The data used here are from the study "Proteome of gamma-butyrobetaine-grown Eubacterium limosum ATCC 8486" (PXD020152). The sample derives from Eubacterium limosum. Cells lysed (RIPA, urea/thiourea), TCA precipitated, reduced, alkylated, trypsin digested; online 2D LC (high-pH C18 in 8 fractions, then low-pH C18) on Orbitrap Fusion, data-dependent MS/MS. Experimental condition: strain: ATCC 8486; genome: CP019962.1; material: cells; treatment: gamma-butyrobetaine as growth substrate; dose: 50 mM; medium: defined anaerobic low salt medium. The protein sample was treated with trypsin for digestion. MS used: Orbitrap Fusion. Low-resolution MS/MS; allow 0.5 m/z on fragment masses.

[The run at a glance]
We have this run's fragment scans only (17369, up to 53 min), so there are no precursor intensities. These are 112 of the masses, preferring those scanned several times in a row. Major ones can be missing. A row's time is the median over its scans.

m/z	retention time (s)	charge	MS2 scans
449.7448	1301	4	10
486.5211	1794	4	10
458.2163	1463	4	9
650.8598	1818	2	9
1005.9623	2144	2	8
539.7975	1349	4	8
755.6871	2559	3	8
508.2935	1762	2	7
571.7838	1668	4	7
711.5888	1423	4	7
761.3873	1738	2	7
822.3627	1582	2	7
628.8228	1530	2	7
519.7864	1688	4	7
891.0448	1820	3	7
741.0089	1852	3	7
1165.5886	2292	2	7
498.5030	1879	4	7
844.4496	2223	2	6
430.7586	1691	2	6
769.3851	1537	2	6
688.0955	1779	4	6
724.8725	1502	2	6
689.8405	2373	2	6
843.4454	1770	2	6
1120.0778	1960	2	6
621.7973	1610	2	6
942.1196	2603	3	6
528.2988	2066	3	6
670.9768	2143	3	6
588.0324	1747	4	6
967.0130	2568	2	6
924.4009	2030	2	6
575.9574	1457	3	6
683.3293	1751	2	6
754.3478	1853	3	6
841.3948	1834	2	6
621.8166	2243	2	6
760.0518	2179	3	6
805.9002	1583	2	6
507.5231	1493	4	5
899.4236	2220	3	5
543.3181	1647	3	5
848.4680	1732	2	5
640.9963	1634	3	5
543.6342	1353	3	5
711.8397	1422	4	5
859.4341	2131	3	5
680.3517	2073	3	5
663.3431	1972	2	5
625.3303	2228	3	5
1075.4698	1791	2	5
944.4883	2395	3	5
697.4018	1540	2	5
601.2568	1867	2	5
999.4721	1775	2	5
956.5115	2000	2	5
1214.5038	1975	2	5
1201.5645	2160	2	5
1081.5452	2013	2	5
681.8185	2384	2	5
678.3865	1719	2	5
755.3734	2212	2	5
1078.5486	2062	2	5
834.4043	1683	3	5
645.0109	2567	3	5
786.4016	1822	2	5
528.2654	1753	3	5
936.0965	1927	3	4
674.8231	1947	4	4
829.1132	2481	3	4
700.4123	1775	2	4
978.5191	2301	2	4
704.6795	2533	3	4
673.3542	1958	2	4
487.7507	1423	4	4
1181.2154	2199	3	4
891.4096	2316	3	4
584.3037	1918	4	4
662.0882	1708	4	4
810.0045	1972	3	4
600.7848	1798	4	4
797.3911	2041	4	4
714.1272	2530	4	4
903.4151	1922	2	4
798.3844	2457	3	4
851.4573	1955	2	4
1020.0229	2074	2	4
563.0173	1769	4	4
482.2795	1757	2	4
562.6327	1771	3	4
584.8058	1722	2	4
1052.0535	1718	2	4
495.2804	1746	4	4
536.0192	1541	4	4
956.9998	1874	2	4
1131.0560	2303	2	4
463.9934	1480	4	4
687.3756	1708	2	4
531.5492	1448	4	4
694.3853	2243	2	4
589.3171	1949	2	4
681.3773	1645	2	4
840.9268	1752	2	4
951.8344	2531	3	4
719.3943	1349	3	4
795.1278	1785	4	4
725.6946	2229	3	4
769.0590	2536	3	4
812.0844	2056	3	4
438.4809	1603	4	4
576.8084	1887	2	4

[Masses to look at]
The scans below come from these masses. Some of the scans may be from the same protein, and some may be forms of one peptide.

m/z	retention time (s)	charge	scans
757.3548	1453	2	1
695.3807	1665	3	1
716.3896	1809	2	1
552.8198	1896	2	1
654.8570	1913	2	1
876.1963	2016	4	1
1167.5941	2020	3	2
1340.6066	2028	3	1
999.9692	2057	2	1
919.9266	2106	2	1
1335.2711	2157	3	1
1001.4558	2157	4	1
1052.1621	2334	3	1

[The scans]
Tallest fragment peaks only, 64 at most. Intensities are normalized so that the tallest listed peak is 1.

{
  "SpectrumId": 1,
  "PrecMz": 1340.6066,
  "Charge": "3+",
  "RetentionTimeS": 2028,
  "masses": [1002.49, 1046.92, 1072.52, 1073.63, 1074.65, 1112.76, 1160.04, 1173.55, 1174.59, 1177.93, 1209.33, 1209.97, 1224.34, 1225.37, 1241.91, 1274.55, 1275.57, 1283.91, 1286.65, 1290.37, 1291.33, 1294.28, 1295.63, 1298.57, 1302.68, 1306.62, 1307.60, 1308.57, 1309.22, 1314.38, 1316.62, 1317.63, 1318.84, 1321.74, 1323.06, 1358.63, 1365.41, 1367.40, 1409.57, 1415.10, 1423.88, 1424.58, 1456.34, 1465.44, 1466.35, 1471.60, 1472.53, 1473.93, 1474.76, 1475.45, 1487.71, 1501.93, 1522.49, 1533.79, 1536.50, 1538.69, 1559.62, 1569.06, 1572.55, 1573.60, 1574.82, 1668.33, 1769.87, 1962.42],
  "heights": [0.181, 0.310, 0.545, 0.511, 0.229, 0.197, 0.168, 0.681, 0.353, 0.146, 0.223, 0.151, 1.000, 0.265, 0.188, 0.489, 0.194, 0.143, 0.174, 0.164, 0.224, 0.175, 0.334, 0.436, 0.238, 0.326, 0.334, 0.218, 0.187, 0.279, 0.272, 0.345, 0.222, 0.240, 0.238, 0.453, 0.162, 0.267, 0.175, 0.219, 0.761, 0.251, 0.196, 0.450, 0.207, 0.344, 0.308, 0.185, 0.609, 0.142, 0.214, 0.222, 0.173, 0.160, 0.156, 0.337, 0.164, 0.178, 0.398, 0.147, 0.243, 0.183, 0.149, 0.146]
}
Top candidate: HC(cam)GNIFGVVEDSGVTPVC(cam)C(cam)GDPM(ox)EVLTPNTVDAAQEK selected as M+1
Certainty: low, 60%
Peak annotations: {"1072.52": "y10", "1173.55": "y11 +T", "1286.65": "y12 +L", "1224.34": "y22^2", "1274.55": "y23^2 +T", "1471.60": "b14", "1572.55": "b15 +T", "1317.63": "b24^2", "1367.40": "b25^2 +V", "1423.88": "b26^2 +L", "1522.49": "b28^2 +TP", "1174.59": "y11 M+1", "1472.53": "b14 M+1", "1573.60": "b15 M+1"}

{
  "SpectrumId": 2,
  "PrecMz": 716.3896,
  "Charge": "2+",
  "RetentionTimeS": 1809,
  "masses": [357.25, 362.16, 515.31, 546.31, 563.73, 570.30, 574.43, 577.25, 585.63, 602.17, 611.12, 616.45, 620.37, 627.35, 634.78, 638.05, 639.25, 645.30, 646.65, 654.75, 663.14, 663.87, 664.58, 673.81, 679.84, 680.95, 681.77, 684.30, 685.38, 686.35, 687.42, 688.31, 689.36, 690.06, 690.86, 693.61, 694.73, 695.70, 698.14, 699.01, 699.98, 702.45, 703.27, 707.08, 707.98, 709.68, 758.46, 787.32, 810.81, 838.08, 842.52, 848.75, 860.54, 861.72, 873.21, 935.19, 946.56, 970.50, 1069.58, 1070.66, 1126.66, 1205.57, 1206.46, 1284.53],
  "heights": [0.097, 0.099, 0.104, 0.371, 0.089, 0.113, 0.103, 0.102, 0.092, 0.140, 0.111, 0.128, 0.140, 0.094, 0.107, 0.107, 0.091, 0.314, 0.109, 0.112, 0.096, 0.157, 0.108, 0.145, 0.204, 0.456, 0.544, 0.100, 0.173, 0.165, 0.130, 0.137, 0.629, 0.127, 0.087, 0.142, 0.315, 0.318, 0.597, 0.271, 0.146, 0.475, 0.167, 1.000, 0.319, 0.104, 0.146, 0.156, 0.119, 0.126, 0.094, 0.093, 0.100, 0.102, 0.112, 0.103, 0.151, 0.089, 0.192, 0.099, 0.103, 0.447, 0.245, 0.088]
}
Top candidate: LIGSDSTLVEIER
Certainty: high, 99%
Peak annotations: {"546.31": "y4", "645.30": "y5 +V", "758.46": "y6 +L", "946.56": "y8 +ST", "1205.57": "y11 +GSD", "787.32": "b8", "627.35": "y5-H2O", "707.08": "precursor-H2O^2", "1206.46": "y11 M+1"}

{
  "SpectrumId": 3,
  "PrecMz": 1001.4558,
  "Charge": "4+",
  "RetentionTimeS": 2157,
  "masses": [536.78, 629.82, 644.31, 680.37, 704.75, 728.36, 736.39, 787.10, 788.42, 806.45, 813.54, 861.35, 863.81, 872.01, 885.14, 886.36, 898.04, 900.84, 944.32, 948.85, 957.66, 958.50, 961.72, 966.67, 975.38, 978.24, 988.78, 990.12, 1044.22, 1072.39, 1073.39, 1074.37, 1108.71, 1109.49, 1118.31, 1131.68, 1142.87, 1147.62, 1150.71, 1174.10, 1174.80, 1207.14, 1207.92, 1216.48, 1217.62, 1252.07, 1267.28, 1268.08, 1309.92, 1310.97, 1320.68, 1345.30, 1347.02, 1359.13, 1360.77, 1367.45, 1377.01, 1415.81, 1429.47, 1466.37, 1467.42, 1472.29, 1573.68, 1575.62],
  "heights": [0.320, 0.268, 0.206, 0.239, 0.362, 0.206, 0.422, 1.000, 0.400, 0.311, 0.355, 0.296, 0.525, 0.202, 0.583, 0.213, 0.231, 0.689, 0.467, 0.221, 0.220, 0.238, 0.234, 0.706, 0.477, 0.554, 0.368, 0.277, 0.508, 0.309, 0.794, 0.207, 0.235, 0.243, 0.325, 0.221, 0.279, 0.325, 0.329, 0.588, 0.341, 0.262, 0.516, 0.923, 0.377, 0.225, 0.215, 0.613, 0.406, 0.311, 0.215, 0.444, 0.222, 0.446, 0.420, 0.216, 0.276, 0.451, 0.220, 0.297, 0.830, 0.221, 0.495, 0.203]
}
Top candidate: HC(cam)GNIFGVVEDSGVTPVC(cam)C(cam)GDPMEVLTPNTVDAAQEK
Certainty: fairly high, 90%
Peak annotations: {"861.35": "y8", "975.38": "y9 +N", "1072.39": "y10 +P", "536.78": "y10^2", "872.01": "y16^2", "1118.31": "y20^2", "1216.48": "y22^2 +PV", "736.39": "b14^2", "787.10": "b15^2 +T", "885.14": "b17^2 +PV", "1073.39": "b20^2 +C(cam)C(cam)G", "1309.92": "b24^2", "1359.13": "b25^2 +V", "1415.81": "b26^2 +L", "1466.37": "b27^2 +T", "1207.14": "y22-H2O^2", "644.31": "y6-NH3 or y12^2"}

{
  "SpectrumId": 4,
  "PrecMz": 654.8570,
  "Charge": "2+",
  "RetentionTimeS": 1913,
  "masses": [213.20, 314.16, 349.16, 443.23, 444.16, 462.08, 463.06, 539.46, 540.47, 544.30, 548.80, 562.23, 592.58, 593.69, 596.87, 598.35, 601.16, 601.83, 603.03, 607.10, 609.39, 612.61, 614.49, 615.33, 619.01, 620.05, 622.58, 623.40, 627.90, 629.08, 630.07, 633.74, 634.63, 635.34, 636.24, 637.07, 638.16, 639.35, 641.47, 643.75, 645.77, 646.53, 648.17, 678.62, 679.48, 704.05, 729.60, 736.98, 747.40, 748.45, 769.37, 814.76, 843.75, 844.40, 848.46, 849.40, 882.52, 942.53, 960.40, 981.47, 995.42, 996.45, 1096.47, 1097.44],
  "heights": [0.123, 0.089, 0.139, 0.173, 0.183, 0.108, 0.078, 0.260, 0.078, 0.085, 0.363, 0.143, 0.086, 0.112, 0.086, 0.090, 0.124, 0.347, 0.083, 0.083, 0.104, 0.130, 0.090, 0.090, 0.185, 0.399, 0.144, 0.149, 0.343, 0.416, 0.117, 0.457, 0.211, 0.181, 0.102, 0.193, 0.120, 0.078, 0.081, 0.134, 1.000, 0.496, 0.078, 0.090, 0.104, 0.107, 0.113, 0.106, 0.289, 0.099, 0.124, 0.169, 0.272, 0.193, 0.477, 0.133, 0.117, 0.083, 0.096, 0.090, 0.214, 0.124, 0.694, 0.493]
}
Top candidate: IVTFTN(deam)GLLSDK
Certainty: medium, 75%
Peak annotations: {"349.16": "y3 +SDK", "462.08": "y4 +L", "747.40": "y7 +N(deam)GL", "848.46": "y8 +T", "995.42": "y9 +F", "1096.47": "y10 +T", "548.80": "y10^2", "598.35": "y11^2 +V", "213.20": "b2 +IV", "314.16": "b3 +T", "562.23": "b5 +FT", "960.40": "b9", "443.23": "b4-H2O", "544.30": "b5-H2O", "942.53": "b9-H2O", "645.77": "precursor-H2O^2", "748.45": "y7 M+1", "849.40": "y8 M+1", "996.45": "y9 M+1", "1097.44": "y10 M+1"}

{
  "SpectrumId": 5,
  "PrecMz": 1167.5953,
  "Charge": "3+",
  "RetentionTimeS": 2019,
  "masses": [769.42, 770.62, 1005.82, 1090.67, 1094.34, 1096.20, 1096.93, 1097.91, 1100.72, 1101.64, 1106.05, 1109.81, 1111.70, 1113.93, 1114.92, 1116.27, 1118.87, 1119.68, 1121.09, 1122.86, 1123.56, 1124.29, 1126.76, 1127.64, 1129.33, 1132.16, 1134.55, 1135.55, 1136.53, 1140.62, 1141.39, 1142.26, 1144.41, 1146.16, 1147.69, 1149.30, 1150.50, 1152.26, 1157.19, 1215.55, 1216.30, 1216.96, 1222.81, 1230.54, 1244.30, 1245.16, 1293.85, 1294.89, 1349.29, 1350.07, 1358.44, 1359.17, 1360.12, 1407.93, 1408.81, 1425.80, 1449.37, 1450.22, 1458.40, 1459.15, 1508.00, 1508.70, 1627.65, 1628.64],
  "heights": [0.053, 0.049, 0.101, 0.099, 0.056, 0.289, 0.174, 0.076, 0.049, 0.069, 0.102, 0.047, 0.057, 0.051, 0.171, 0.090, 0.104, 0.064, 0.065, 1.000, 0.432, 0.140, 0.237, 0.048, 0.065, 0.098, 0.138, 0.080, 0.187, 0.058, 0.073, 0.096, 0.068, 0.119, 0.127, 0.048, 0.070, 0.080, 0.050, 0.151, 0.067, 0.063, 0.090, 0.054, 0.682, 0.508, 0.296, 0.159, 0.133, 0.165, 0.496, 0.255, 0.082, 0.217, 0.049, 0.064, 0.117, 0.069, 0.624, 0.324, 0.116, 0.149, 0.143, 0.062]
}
Top candidate: VDGNTVTVEVGSVPHPMLEEHHIAWIYLETK
Certainty: fairly high, 90%
Peak annotations: {"1136.53": "y9", "1122.86": "y18^2", "1215.55": "y20^2 +SV", "1244.30": "y21^2 +G", "1293.85": "y22^2 +V", "1358.44": "y23^2 +E", "1407.93": "y24^2 +V", "1458.40": "y25^2 +T", "1508.00": "y26^2 +V", "1114.92": "b21^2", "1627.65": "b29^2", "1349.29": "y23-H2O^2", "1449.37": "y25-H2O^2", "769.42": "b8-NH3", "1140.62": "b12-H2O", "1359.17": "b25-H2O^2", "1005.82": "y16^2 or y26^3"}

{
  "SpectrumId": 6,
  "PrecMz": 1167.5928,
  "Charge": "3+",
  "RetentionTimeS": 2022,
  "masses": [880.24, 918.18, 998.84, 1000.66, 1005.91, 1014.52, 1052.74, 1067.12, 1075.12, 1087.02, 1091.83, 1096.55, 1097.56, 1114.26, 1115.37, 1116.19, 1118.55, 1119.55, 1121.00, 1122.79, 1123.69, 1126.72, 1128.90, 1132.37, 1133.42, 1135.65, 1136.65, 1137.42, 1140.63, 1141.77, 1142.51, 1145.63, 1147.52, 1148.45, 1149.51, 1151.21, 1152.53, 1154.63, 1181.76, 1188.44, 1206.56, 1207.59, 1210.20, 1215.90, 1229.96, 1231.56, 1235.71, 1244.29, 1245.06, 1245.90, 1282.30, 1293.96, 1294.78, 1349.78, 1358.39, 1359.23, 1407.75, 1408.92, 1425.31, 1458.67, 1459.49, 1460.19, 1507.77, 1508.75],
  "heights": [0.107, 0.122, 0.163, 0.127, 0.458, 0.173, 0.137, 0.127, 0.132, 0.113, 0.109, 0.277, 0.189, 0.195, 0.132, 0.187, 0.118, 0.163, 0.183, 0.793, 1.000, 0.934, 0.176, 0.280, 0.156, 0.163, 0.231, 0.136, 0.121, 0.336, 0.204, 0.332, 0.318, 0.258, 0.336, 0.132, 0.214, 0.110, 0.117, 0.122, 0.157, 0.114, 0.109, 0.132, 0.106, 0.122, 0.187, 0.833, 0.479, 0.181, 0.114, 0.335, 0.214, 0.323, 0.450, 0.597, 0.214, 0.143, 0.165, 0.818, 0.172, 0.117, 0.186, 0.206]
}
The same precursor as scan 5 and at about the same time. Shared peaks include that scan's y18^2, y20^2, y21^2, y22^2, y23^2, y24^2, y25^2 and y26^2.
Top candidate: VDGNTVTVEVGSVPHPMLEEHHIAWIYLETK
Certainty: fairly high, 90%
Peak annotations: {"1136.65": "y9", "1122.79": "y18^2", "1215.90": "y20^2 +SV", "1244.29": "y21^2 +G", "1293.96": "y22^2 +V", "1358.39": "y23^2 +E", "1407.75": "y24^2 +V", "1458.67": "y25^2 +T", "1507.77": "y26^2 +V", "1014.52": "b10", "1005.91": "y16^2 or y26^3"}

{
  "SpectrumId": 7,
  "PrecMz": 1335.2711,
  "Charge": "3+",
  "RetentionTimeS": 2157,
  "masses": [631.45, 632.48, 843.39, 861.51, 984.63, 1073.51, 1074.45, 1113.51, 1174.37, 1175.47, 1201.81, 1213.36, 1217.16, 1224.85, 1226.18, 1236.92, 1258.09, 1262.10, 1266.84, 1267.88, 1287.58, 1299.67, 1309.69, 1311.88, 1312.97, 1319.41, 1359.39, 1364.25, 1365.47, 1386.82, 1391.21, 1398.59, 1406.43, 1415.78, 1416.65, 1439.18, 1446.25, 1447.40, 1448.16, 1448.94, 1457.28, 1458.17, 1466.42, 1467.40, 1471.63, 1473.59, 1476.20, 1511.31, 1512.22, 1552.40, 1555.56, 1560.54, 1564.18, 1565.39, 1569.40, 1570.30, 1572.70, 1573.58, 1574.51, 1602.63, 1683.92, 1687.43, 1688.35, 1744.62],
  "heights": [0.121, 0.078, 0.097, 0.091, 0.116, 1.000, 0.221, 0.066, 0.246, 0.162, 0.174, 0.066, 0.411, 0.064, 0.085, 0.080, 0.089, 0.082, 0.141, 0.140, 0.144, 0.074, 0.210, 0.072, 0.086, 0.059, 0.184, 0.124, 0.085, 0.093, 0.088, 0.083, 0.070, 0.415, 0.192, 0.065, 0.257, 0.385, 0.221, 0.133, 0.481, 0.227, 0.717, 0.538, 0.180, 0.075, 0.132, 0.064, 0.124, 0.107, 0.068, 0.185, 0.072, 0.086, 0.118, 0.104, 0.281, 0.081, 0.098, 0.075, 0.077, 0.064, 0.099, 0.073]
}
Against scan 3, the neutral mass is about 1.00 Da heavier. The peaks in common include that scan's b24^2, b25^2, b26^2, b27^2 and y8.
Top candidate: HC(cam)GNIFGVVEDSGVTPVC(cam)C(cam)GDPMEVLTPN(deam)TVDAAQEK
Certainty: medium, 80%
Peak annotations: {"861.51": "y8", "1073.51": "y10 +PN(deam)", "1287.58": "y12 +LT", "1386.82": "y13 +V", "1446.25": "y27^2", "1560.54": "y29^2 +VE", "1113.51": "b10", "1471.63": "b14", "1572.70": "b15 +T", "1309.69": "b24^2", "1359.39": "b25^2 +V", "1415.78": "b26^2 +L", "1466.42": "b27^2 +T", "843.39": "y8-H2O", "1258.09": "y23-H2O^2", "1555.56": "b15-NH3", "1457.28": "b27-H2O^2", "1074.45": "y10 M+1", "1573.58": "b15 M+1"}

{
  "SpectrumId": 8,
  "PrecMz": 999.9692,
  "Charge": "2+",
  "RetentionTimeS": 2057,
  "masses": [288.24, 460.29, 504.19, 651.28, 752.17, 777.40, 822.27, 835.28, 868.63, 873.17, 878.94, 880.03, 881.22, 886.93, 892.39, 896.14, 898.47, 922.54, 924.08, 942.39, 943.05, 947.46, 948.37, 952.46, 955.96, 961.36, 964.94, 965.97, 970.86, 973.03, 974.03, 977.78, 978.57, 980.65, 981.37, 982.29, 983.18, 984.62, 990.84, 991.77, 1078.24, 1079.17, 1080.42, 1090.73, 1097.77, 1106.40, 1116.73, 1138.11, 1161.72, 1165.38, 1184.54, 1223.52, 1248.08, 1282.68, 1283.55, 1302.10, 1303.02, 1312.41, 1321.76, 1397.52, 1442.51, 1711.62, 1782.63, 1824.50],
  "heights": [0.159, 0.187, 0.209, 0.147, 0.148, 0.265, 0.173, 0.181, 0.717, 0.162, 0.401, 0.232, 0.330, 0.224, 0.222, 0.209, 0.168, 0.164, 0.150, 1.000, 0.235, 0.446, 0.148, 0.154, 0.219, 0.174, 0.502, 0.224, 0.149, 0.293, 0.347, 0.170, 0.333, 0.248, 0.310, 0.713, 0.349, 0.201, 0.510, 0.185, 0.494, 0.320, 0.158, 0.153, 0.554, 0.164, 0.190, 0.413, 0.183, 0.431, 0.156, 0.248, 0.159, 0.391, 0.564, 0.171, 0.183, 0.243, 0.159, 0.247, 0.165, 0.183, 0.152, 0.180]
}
Top candidate: ILEFVNGEDDSETFDIR
Certainty: high, 99%
Peak annotations: {"288.24": "y2 +IR", "651.28": "y5 +TFD", "982.29": "y8 +DSE", "1097.77": "y9 +D", "1283.55": "y11 +GE", "1397.52": "y12 +N", "822.27": "y14^2 +FV", "886.93": "y15^2 +E", "1711.62": "b15", "1080.42": "y9-NH3", "990.84": "precursor-H2O^2", "983.18": "y8 M+1"}

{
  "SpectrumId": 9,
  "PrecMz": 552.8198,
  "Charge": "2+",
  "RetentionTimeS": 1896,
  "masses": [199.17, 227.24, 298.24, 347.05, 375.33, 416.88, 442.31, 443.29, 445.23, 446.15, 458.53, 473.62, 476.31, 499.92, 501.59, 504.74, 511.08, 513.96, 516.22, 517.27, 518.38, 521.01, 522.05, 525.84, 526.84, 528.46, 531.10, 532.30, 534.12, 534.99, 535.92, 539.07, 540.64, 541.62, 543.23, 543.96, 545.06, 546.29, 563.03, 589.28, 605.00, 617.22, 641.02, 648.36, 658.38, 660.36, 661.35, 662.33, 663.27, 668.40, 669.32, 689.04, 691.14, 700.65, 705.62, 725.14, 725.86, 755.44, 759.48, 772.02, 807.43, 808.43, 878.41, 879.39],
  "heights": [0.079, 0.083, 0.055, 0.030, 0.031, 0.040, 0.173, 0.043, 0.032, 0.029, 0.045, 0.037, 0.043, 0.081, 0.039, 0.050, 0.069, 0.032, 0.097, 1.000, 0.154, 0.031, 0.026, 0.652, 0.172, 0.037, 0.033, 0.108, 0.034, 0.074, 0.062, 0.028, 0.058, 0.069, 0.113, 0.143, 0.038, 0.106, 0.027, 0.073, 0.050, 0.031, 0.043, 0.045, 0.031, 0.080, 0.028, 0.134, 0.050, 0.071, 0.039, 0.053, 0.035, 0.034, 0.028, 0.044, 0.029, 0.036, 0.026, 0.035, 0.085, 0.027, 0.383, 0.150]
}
Top candidate: LIAFALEAEK
Certainty: high, 99%
Peak annotations: {"476.31": "y4", "589.28": "y5 +L", "660.36": "y6 +A", "807.43": "y7 +F", "878.41": "y8 +A", "227.24": "b2 +LI", "298.24": "b3 +A", "445.23": "b4 +F", "516.22": "b5 +A", "199.17": "a2", "543.96": "precursor-H2O^2", "661.35": "y6 M+1", "808.43": "y7 M+1", "879.39": "y8 M+1"}

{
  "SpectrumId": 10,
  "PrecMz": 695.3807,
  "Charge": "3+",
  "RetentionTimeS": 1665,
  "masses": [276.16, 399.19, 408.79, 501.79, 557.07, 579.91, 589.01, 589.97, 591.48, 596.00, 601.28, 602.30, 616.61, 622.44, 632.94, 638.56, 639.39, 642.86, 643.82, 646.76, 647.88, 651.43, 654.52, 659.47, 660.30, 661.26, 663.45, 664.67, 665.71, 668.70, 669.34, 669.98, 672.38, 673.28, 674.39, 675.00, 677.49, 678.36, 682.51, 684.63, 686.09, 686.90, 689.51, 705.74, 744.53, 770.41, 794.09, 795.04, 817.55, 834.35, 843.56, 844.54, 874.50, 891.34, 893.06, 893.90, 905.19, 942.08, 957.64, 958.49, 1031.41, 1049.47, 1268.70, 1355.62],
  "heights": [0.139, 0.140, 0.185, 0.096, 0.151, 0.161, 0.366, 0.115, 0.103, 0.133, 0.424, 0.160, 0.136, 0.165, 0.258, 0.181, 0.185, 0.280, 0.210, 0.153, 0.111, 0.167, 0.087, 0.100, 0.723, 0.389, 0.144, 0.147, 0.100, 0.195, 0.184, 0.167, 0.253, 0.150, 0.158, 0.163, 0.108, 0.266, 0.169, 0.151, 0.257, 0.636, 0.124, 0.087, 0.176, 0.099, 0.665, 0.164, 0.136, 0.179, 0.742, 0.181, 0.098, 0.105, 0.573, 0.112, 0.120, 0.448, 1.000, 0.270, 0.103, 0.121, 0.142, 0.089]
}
Top candidate: unidentified

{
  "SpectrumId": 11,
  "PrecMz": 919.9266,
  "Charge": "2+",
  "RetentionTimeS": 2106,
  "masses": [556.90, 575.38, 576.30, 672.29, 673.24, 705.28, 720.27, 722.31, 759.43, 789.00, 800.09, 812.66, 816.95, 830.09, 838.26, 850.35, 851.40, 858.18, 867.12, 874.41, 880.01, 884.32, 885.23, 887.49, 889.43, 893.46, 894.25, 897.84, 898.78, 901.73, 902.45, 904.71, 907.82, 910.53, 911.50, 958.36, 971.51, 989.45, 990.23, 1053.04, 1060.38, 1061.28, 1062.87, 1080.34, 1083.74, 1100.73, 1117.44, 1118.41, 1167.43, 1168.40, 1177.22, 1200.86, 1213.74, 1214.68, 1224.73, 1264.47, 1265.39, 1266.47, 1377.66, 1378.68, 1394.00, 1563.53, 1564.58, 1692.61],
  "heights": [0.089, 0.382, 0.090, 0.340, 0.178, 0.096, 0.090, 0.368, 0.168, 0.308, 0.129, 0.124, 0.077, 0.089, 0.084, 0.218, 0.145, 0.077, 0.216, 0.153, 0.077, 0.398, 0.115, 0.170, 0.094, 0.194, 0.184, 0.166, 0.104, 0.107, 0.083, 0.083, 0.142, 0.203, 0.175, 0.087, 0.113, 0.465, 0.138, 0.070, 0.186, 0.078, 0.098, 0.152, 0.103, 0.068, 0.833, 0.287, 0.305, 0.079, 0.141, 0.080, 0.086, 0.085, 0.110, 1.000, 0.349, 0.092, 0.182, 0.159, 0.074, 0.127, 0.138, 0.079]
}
Top candidate: DFAQIFGADDSPEGLEK
Certainty: high, 99%
Peak annotations: {"672.29": "y6", "759.43": "y7 +S", "874.41": "y8 +D", "989.45": "y9 +D", "1060.38": "y10 +A", "1117.44": "y11 +G", "1377.66": "y13 +IF", "789.00": "y15^2 +AQ", "722.31": "b6", "850.35": "b8 +GA", "1080.34": "b10 +DD", "1167.43": "b11 +S", "1563.53": "b15", "1692.61": "b16 +E", "705.28": "b6-NH3", "575.38": "y5 or b5", "1264.47": "y12 or b12", "673.24": "y6 M+1", "851.40": "b8 M+1", "1061.28": "y10 M+1", "1118.41": "y11 M+1", "1168.40": "b11 M+1", "1378.68": "y13 M+1", "1564.58": "b15 M+1"}

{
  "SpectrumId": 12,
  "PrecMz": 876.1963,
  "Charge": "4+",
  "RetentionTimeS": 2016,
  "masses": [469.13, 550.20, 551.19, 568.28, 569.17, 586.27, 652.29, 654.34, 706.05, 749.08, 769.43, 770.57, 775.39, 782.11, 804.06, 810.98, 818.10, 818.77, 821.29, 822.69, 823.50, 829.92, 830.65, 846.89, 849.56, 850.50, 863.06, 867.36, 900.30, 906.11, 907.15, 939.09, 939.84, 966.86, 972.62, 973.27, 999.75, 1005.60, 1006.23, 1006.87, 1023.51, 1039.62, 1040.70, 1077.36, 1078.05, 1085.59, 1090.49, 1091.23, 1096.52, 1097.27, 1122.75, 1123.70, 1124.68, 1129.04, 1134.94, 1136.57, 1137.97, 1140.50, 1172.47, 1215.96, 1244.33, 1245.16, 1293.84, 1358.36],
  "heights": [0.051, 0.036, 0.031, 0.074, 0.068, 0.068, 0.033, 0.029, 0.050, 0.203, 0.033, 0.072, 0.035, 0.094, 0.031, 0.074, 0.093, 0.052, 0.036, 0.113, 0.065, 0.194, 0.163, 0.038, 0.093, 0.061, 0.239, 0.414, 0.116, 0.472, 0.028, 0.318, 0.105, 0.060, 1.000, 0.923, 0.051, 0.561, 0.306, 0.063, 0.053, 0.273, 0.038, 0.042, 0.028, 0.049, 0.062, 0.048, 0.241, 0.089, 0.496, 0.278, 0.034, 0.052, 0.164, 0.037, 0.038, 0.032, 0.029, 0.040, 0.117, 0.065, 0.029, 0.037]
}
Top candidate: VDGNTVTVEVGSVPHPMLEEHHIAWIYLETK selected as M+1
Certainty: high, 99%
Peak annotations: {"1023.51": "y8", "1136.57": "y9 +I", "1005.60": "y16^2", "1122.75": "y18^2 +PH", "749.08": "y18^3", "782.11": "y19^3 +V", "1244.33": "y21^2 +GS", "829.92": "y21^3", "1293.84": "y22^2 +V", "863.06": "y22^3", "1358.36": "y23^2 +E", "906.11": "y23^3", "939.09": "y24^3 +V", "1039.62": "y27^3 +TVT", "1096.52": "y29^3 +GN", "1134.94": "y30^3 +D", "586.27": "b6", "469.13": "b5-H2O", "568.28": "b6-H2O", "769.43": "b8-NH3", "1140.50": "b12-H2O", "972.62": "y25^3 or b19-H2O^2"}

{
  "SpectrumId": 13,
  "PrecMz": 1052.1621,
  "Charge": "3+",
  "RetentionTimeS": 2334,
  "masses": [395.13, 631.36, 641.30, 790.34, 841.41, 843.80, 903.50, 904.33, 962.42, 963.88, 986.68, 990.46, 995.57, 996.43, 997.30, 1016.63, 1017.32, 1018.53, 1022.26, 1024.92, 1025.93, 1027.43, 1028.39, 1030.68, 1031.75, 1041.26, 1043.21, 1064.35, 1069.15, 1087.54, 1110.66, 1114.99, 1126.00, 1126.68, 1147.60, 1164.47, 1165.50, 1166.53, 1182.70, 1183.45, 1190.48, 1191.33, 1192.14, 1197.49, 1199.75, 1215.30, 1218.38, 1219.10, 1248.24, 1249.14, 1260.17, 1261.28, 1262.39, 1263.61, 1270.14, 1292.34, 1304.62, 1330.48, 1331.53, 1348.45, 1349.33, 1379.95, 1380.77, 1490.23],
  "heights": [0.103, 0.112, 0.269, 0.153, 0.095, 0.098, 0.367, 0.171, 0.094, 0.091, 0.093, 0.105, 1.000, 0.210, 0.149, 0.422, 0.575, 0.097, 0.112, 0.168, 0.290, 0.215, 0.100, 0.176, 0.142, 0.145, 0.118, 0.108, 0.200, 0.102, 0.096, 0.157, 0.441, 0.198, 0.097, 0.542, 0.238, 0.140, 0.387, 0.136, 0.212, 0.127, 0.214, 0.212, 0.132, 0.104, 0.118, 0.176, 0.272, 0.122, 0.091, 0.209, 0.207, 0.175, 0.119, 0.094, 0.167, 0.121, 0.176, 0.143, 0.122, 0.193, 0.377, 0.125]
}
Top candidate: LEDTPAYINFPGTEDSVNYGESIFVGYR selected as M+1
Certainty: high, 99%
Peak annotations: {"395.13": "y3 +GYR", "641.30": "y5 +FV", "841.41": "y7 +SI", "1027.43": "y9 +GE", "1190.48": "y10 +Y", "1304.62": "y11 +N", "995.57": "y18^2", "1069.15": "y19^2 +F", "1126.00": "y20^2 +N", "1182.70": "y21^2 +I", "790.34": "b7", "903.50": "b8 +I", "1017.32": "b9 +N", "1164.47": "b10 +F", "1064.35": "b19^2", "1330.48": "b24^2", "1490.23": "b27^2 +VGY", "904.33": "b8 M+1", "1028.39": "y9 M+1", "1165.50": "b10 M+1", "1191.33": "y10 M+1"}

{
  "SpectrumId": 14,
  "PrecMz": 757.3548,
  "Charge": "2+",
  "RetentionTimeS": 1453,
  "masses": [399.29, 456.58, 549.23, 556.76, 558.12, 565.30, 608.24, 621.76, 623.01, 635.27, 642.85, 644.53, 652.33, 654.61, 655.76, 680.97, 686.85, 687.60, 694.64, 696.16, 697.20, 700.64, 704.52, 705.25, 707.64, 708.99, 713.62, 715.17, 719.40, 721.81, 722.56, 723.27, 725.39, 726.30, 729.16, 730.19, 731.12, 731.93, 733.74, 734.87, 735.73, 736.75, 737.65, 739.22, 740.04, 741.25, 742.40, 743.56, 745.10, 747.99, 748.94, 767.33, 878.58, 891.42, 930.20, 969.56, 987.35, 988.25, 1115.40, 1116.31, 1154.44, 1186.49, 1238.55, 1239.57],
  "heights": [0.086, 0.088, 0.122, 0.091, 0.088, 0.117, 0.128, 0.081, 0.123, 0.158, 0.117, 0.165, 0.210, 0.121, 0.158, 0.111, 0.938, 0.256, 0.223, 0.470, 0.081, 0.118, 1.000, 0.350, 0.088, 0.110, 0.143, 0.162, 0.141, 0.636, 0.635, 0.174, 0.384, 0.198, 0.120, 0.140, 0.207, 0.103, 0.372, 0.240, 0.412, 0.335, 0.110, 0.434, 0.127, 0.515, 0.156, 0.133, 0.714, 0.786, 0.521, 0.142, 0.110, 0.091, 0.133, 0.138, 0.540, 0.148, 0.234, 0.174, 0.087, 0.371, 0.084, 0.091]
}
Top candidate: LLTAQGYSDSSDEK
Certainty: high, 99%
Peak annotations: {"565.30": "y5", "767.33": "y7 +SD", "930.20": "y8 +Y", "987.35": "y9 +G", "1115.40": "y10 +Q", "1186.49": "y11 +A", "644.53": "y12^2 +T", "399.29": "b4", "1238.55": "b12", "747.99": "precursor-H2O^2", "988.25": "y9 M+1", "1116.31": "y10 M+1"}

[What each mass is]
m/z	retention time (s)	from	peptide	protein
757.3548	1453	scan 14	LLTAQGYSDSSDEK	Glycoside hydrolase family 3 C-terminal domain-containing protein (A0ABT5US60)
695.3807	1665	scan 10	not assigned	-
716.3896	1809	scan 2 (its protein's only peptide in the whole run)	LIGSDSTLVEIER	Type I phosphodiesterase / nucleotide pyrophosphatase (A0AAC9W4Y8) (rests on one peptide)
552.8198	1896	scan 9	LIAFALEAEK	Glycoside hydrolase family 3 C-terminal domain-containing protein (A0ABT5US60)
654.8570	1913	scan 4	IVTFTN(deam)GLLSDK (uncertain)	Glycoside hydrolase family 3 C-terminal domain-containing protein (A0ABT5US60), if the peptide is right
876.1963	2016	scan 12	VDGNTVTVEVGSVPHPMLEEHHIAWIYLETK selected as M+1	Desulfoferrodoxin (A0AAC9QT20)
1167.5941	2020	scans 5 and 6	VDGNTVTVEVGSVPHPMLEEHHIAWIYLETK	Desulfoferrodoxin (A0AAC9QT20)
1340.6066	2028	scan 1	HC(cam)GNIFGVVEDSGVTPVC(cam)C(cam)GDPM(ox)EVLTPNTVDAAQEK selected as M+1 (uncertain)	Desulfoferrodoxin (A0AAC9QT20), if the peptide is right
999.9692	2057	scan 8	ILEFVNGEDDSETFDIR	Glycoside hydrolase family 3 C-terminal domain-containing protein (A0ABT5US60)
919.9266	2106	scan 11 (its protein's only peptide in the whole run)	DFAQIFGADDSPEGLEK	Carboxylic ester hydrolase (A0AAC9QVR9) (rests on one peptide)
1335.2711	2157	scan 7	HC(cam)GNIFGVVEDSGVTPVC(cam)C(cam)GDPMEVLTPN(deam)TVDAAQEK (uncertain)	Desulfoferrodoxin (A0AAC9QT20), if the peptide is right
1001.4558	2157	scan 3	HC(cam)GNIFGVVEDSGVTPVC(cam)C(cam)GDPMEVLTPNTVDAAQEK	Desulfoferrodoxin (A0AAC9QT20)
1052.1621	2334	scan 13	LEDTPAYINFPGTEDSVNYGESIFVGYR selected as M+1	Glycoside hydrolase family 3 C-terminal domain-containing protein (A0ABT5US60)

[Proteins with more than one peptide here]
- Scans 3, 5, 6 and 12: 2 peptides of Desulfoferrodoxin (B2M23_07390, A0AAC9QT20). These scans cover residues 12-48 and 55-85 of its 128 residues. Scans 1 and 7 may belong here too.
- Scans 8, 9, 13 and 14: 4 peptides of Glycoside hydrolase family 3 C-terminal domain-containing protein (PTZ04_15170, A0ABT5US60). These scans cover residues 284-293, 383-396, 511-538 and 749-765 of its 873 residues. Scan 4 may belong here too.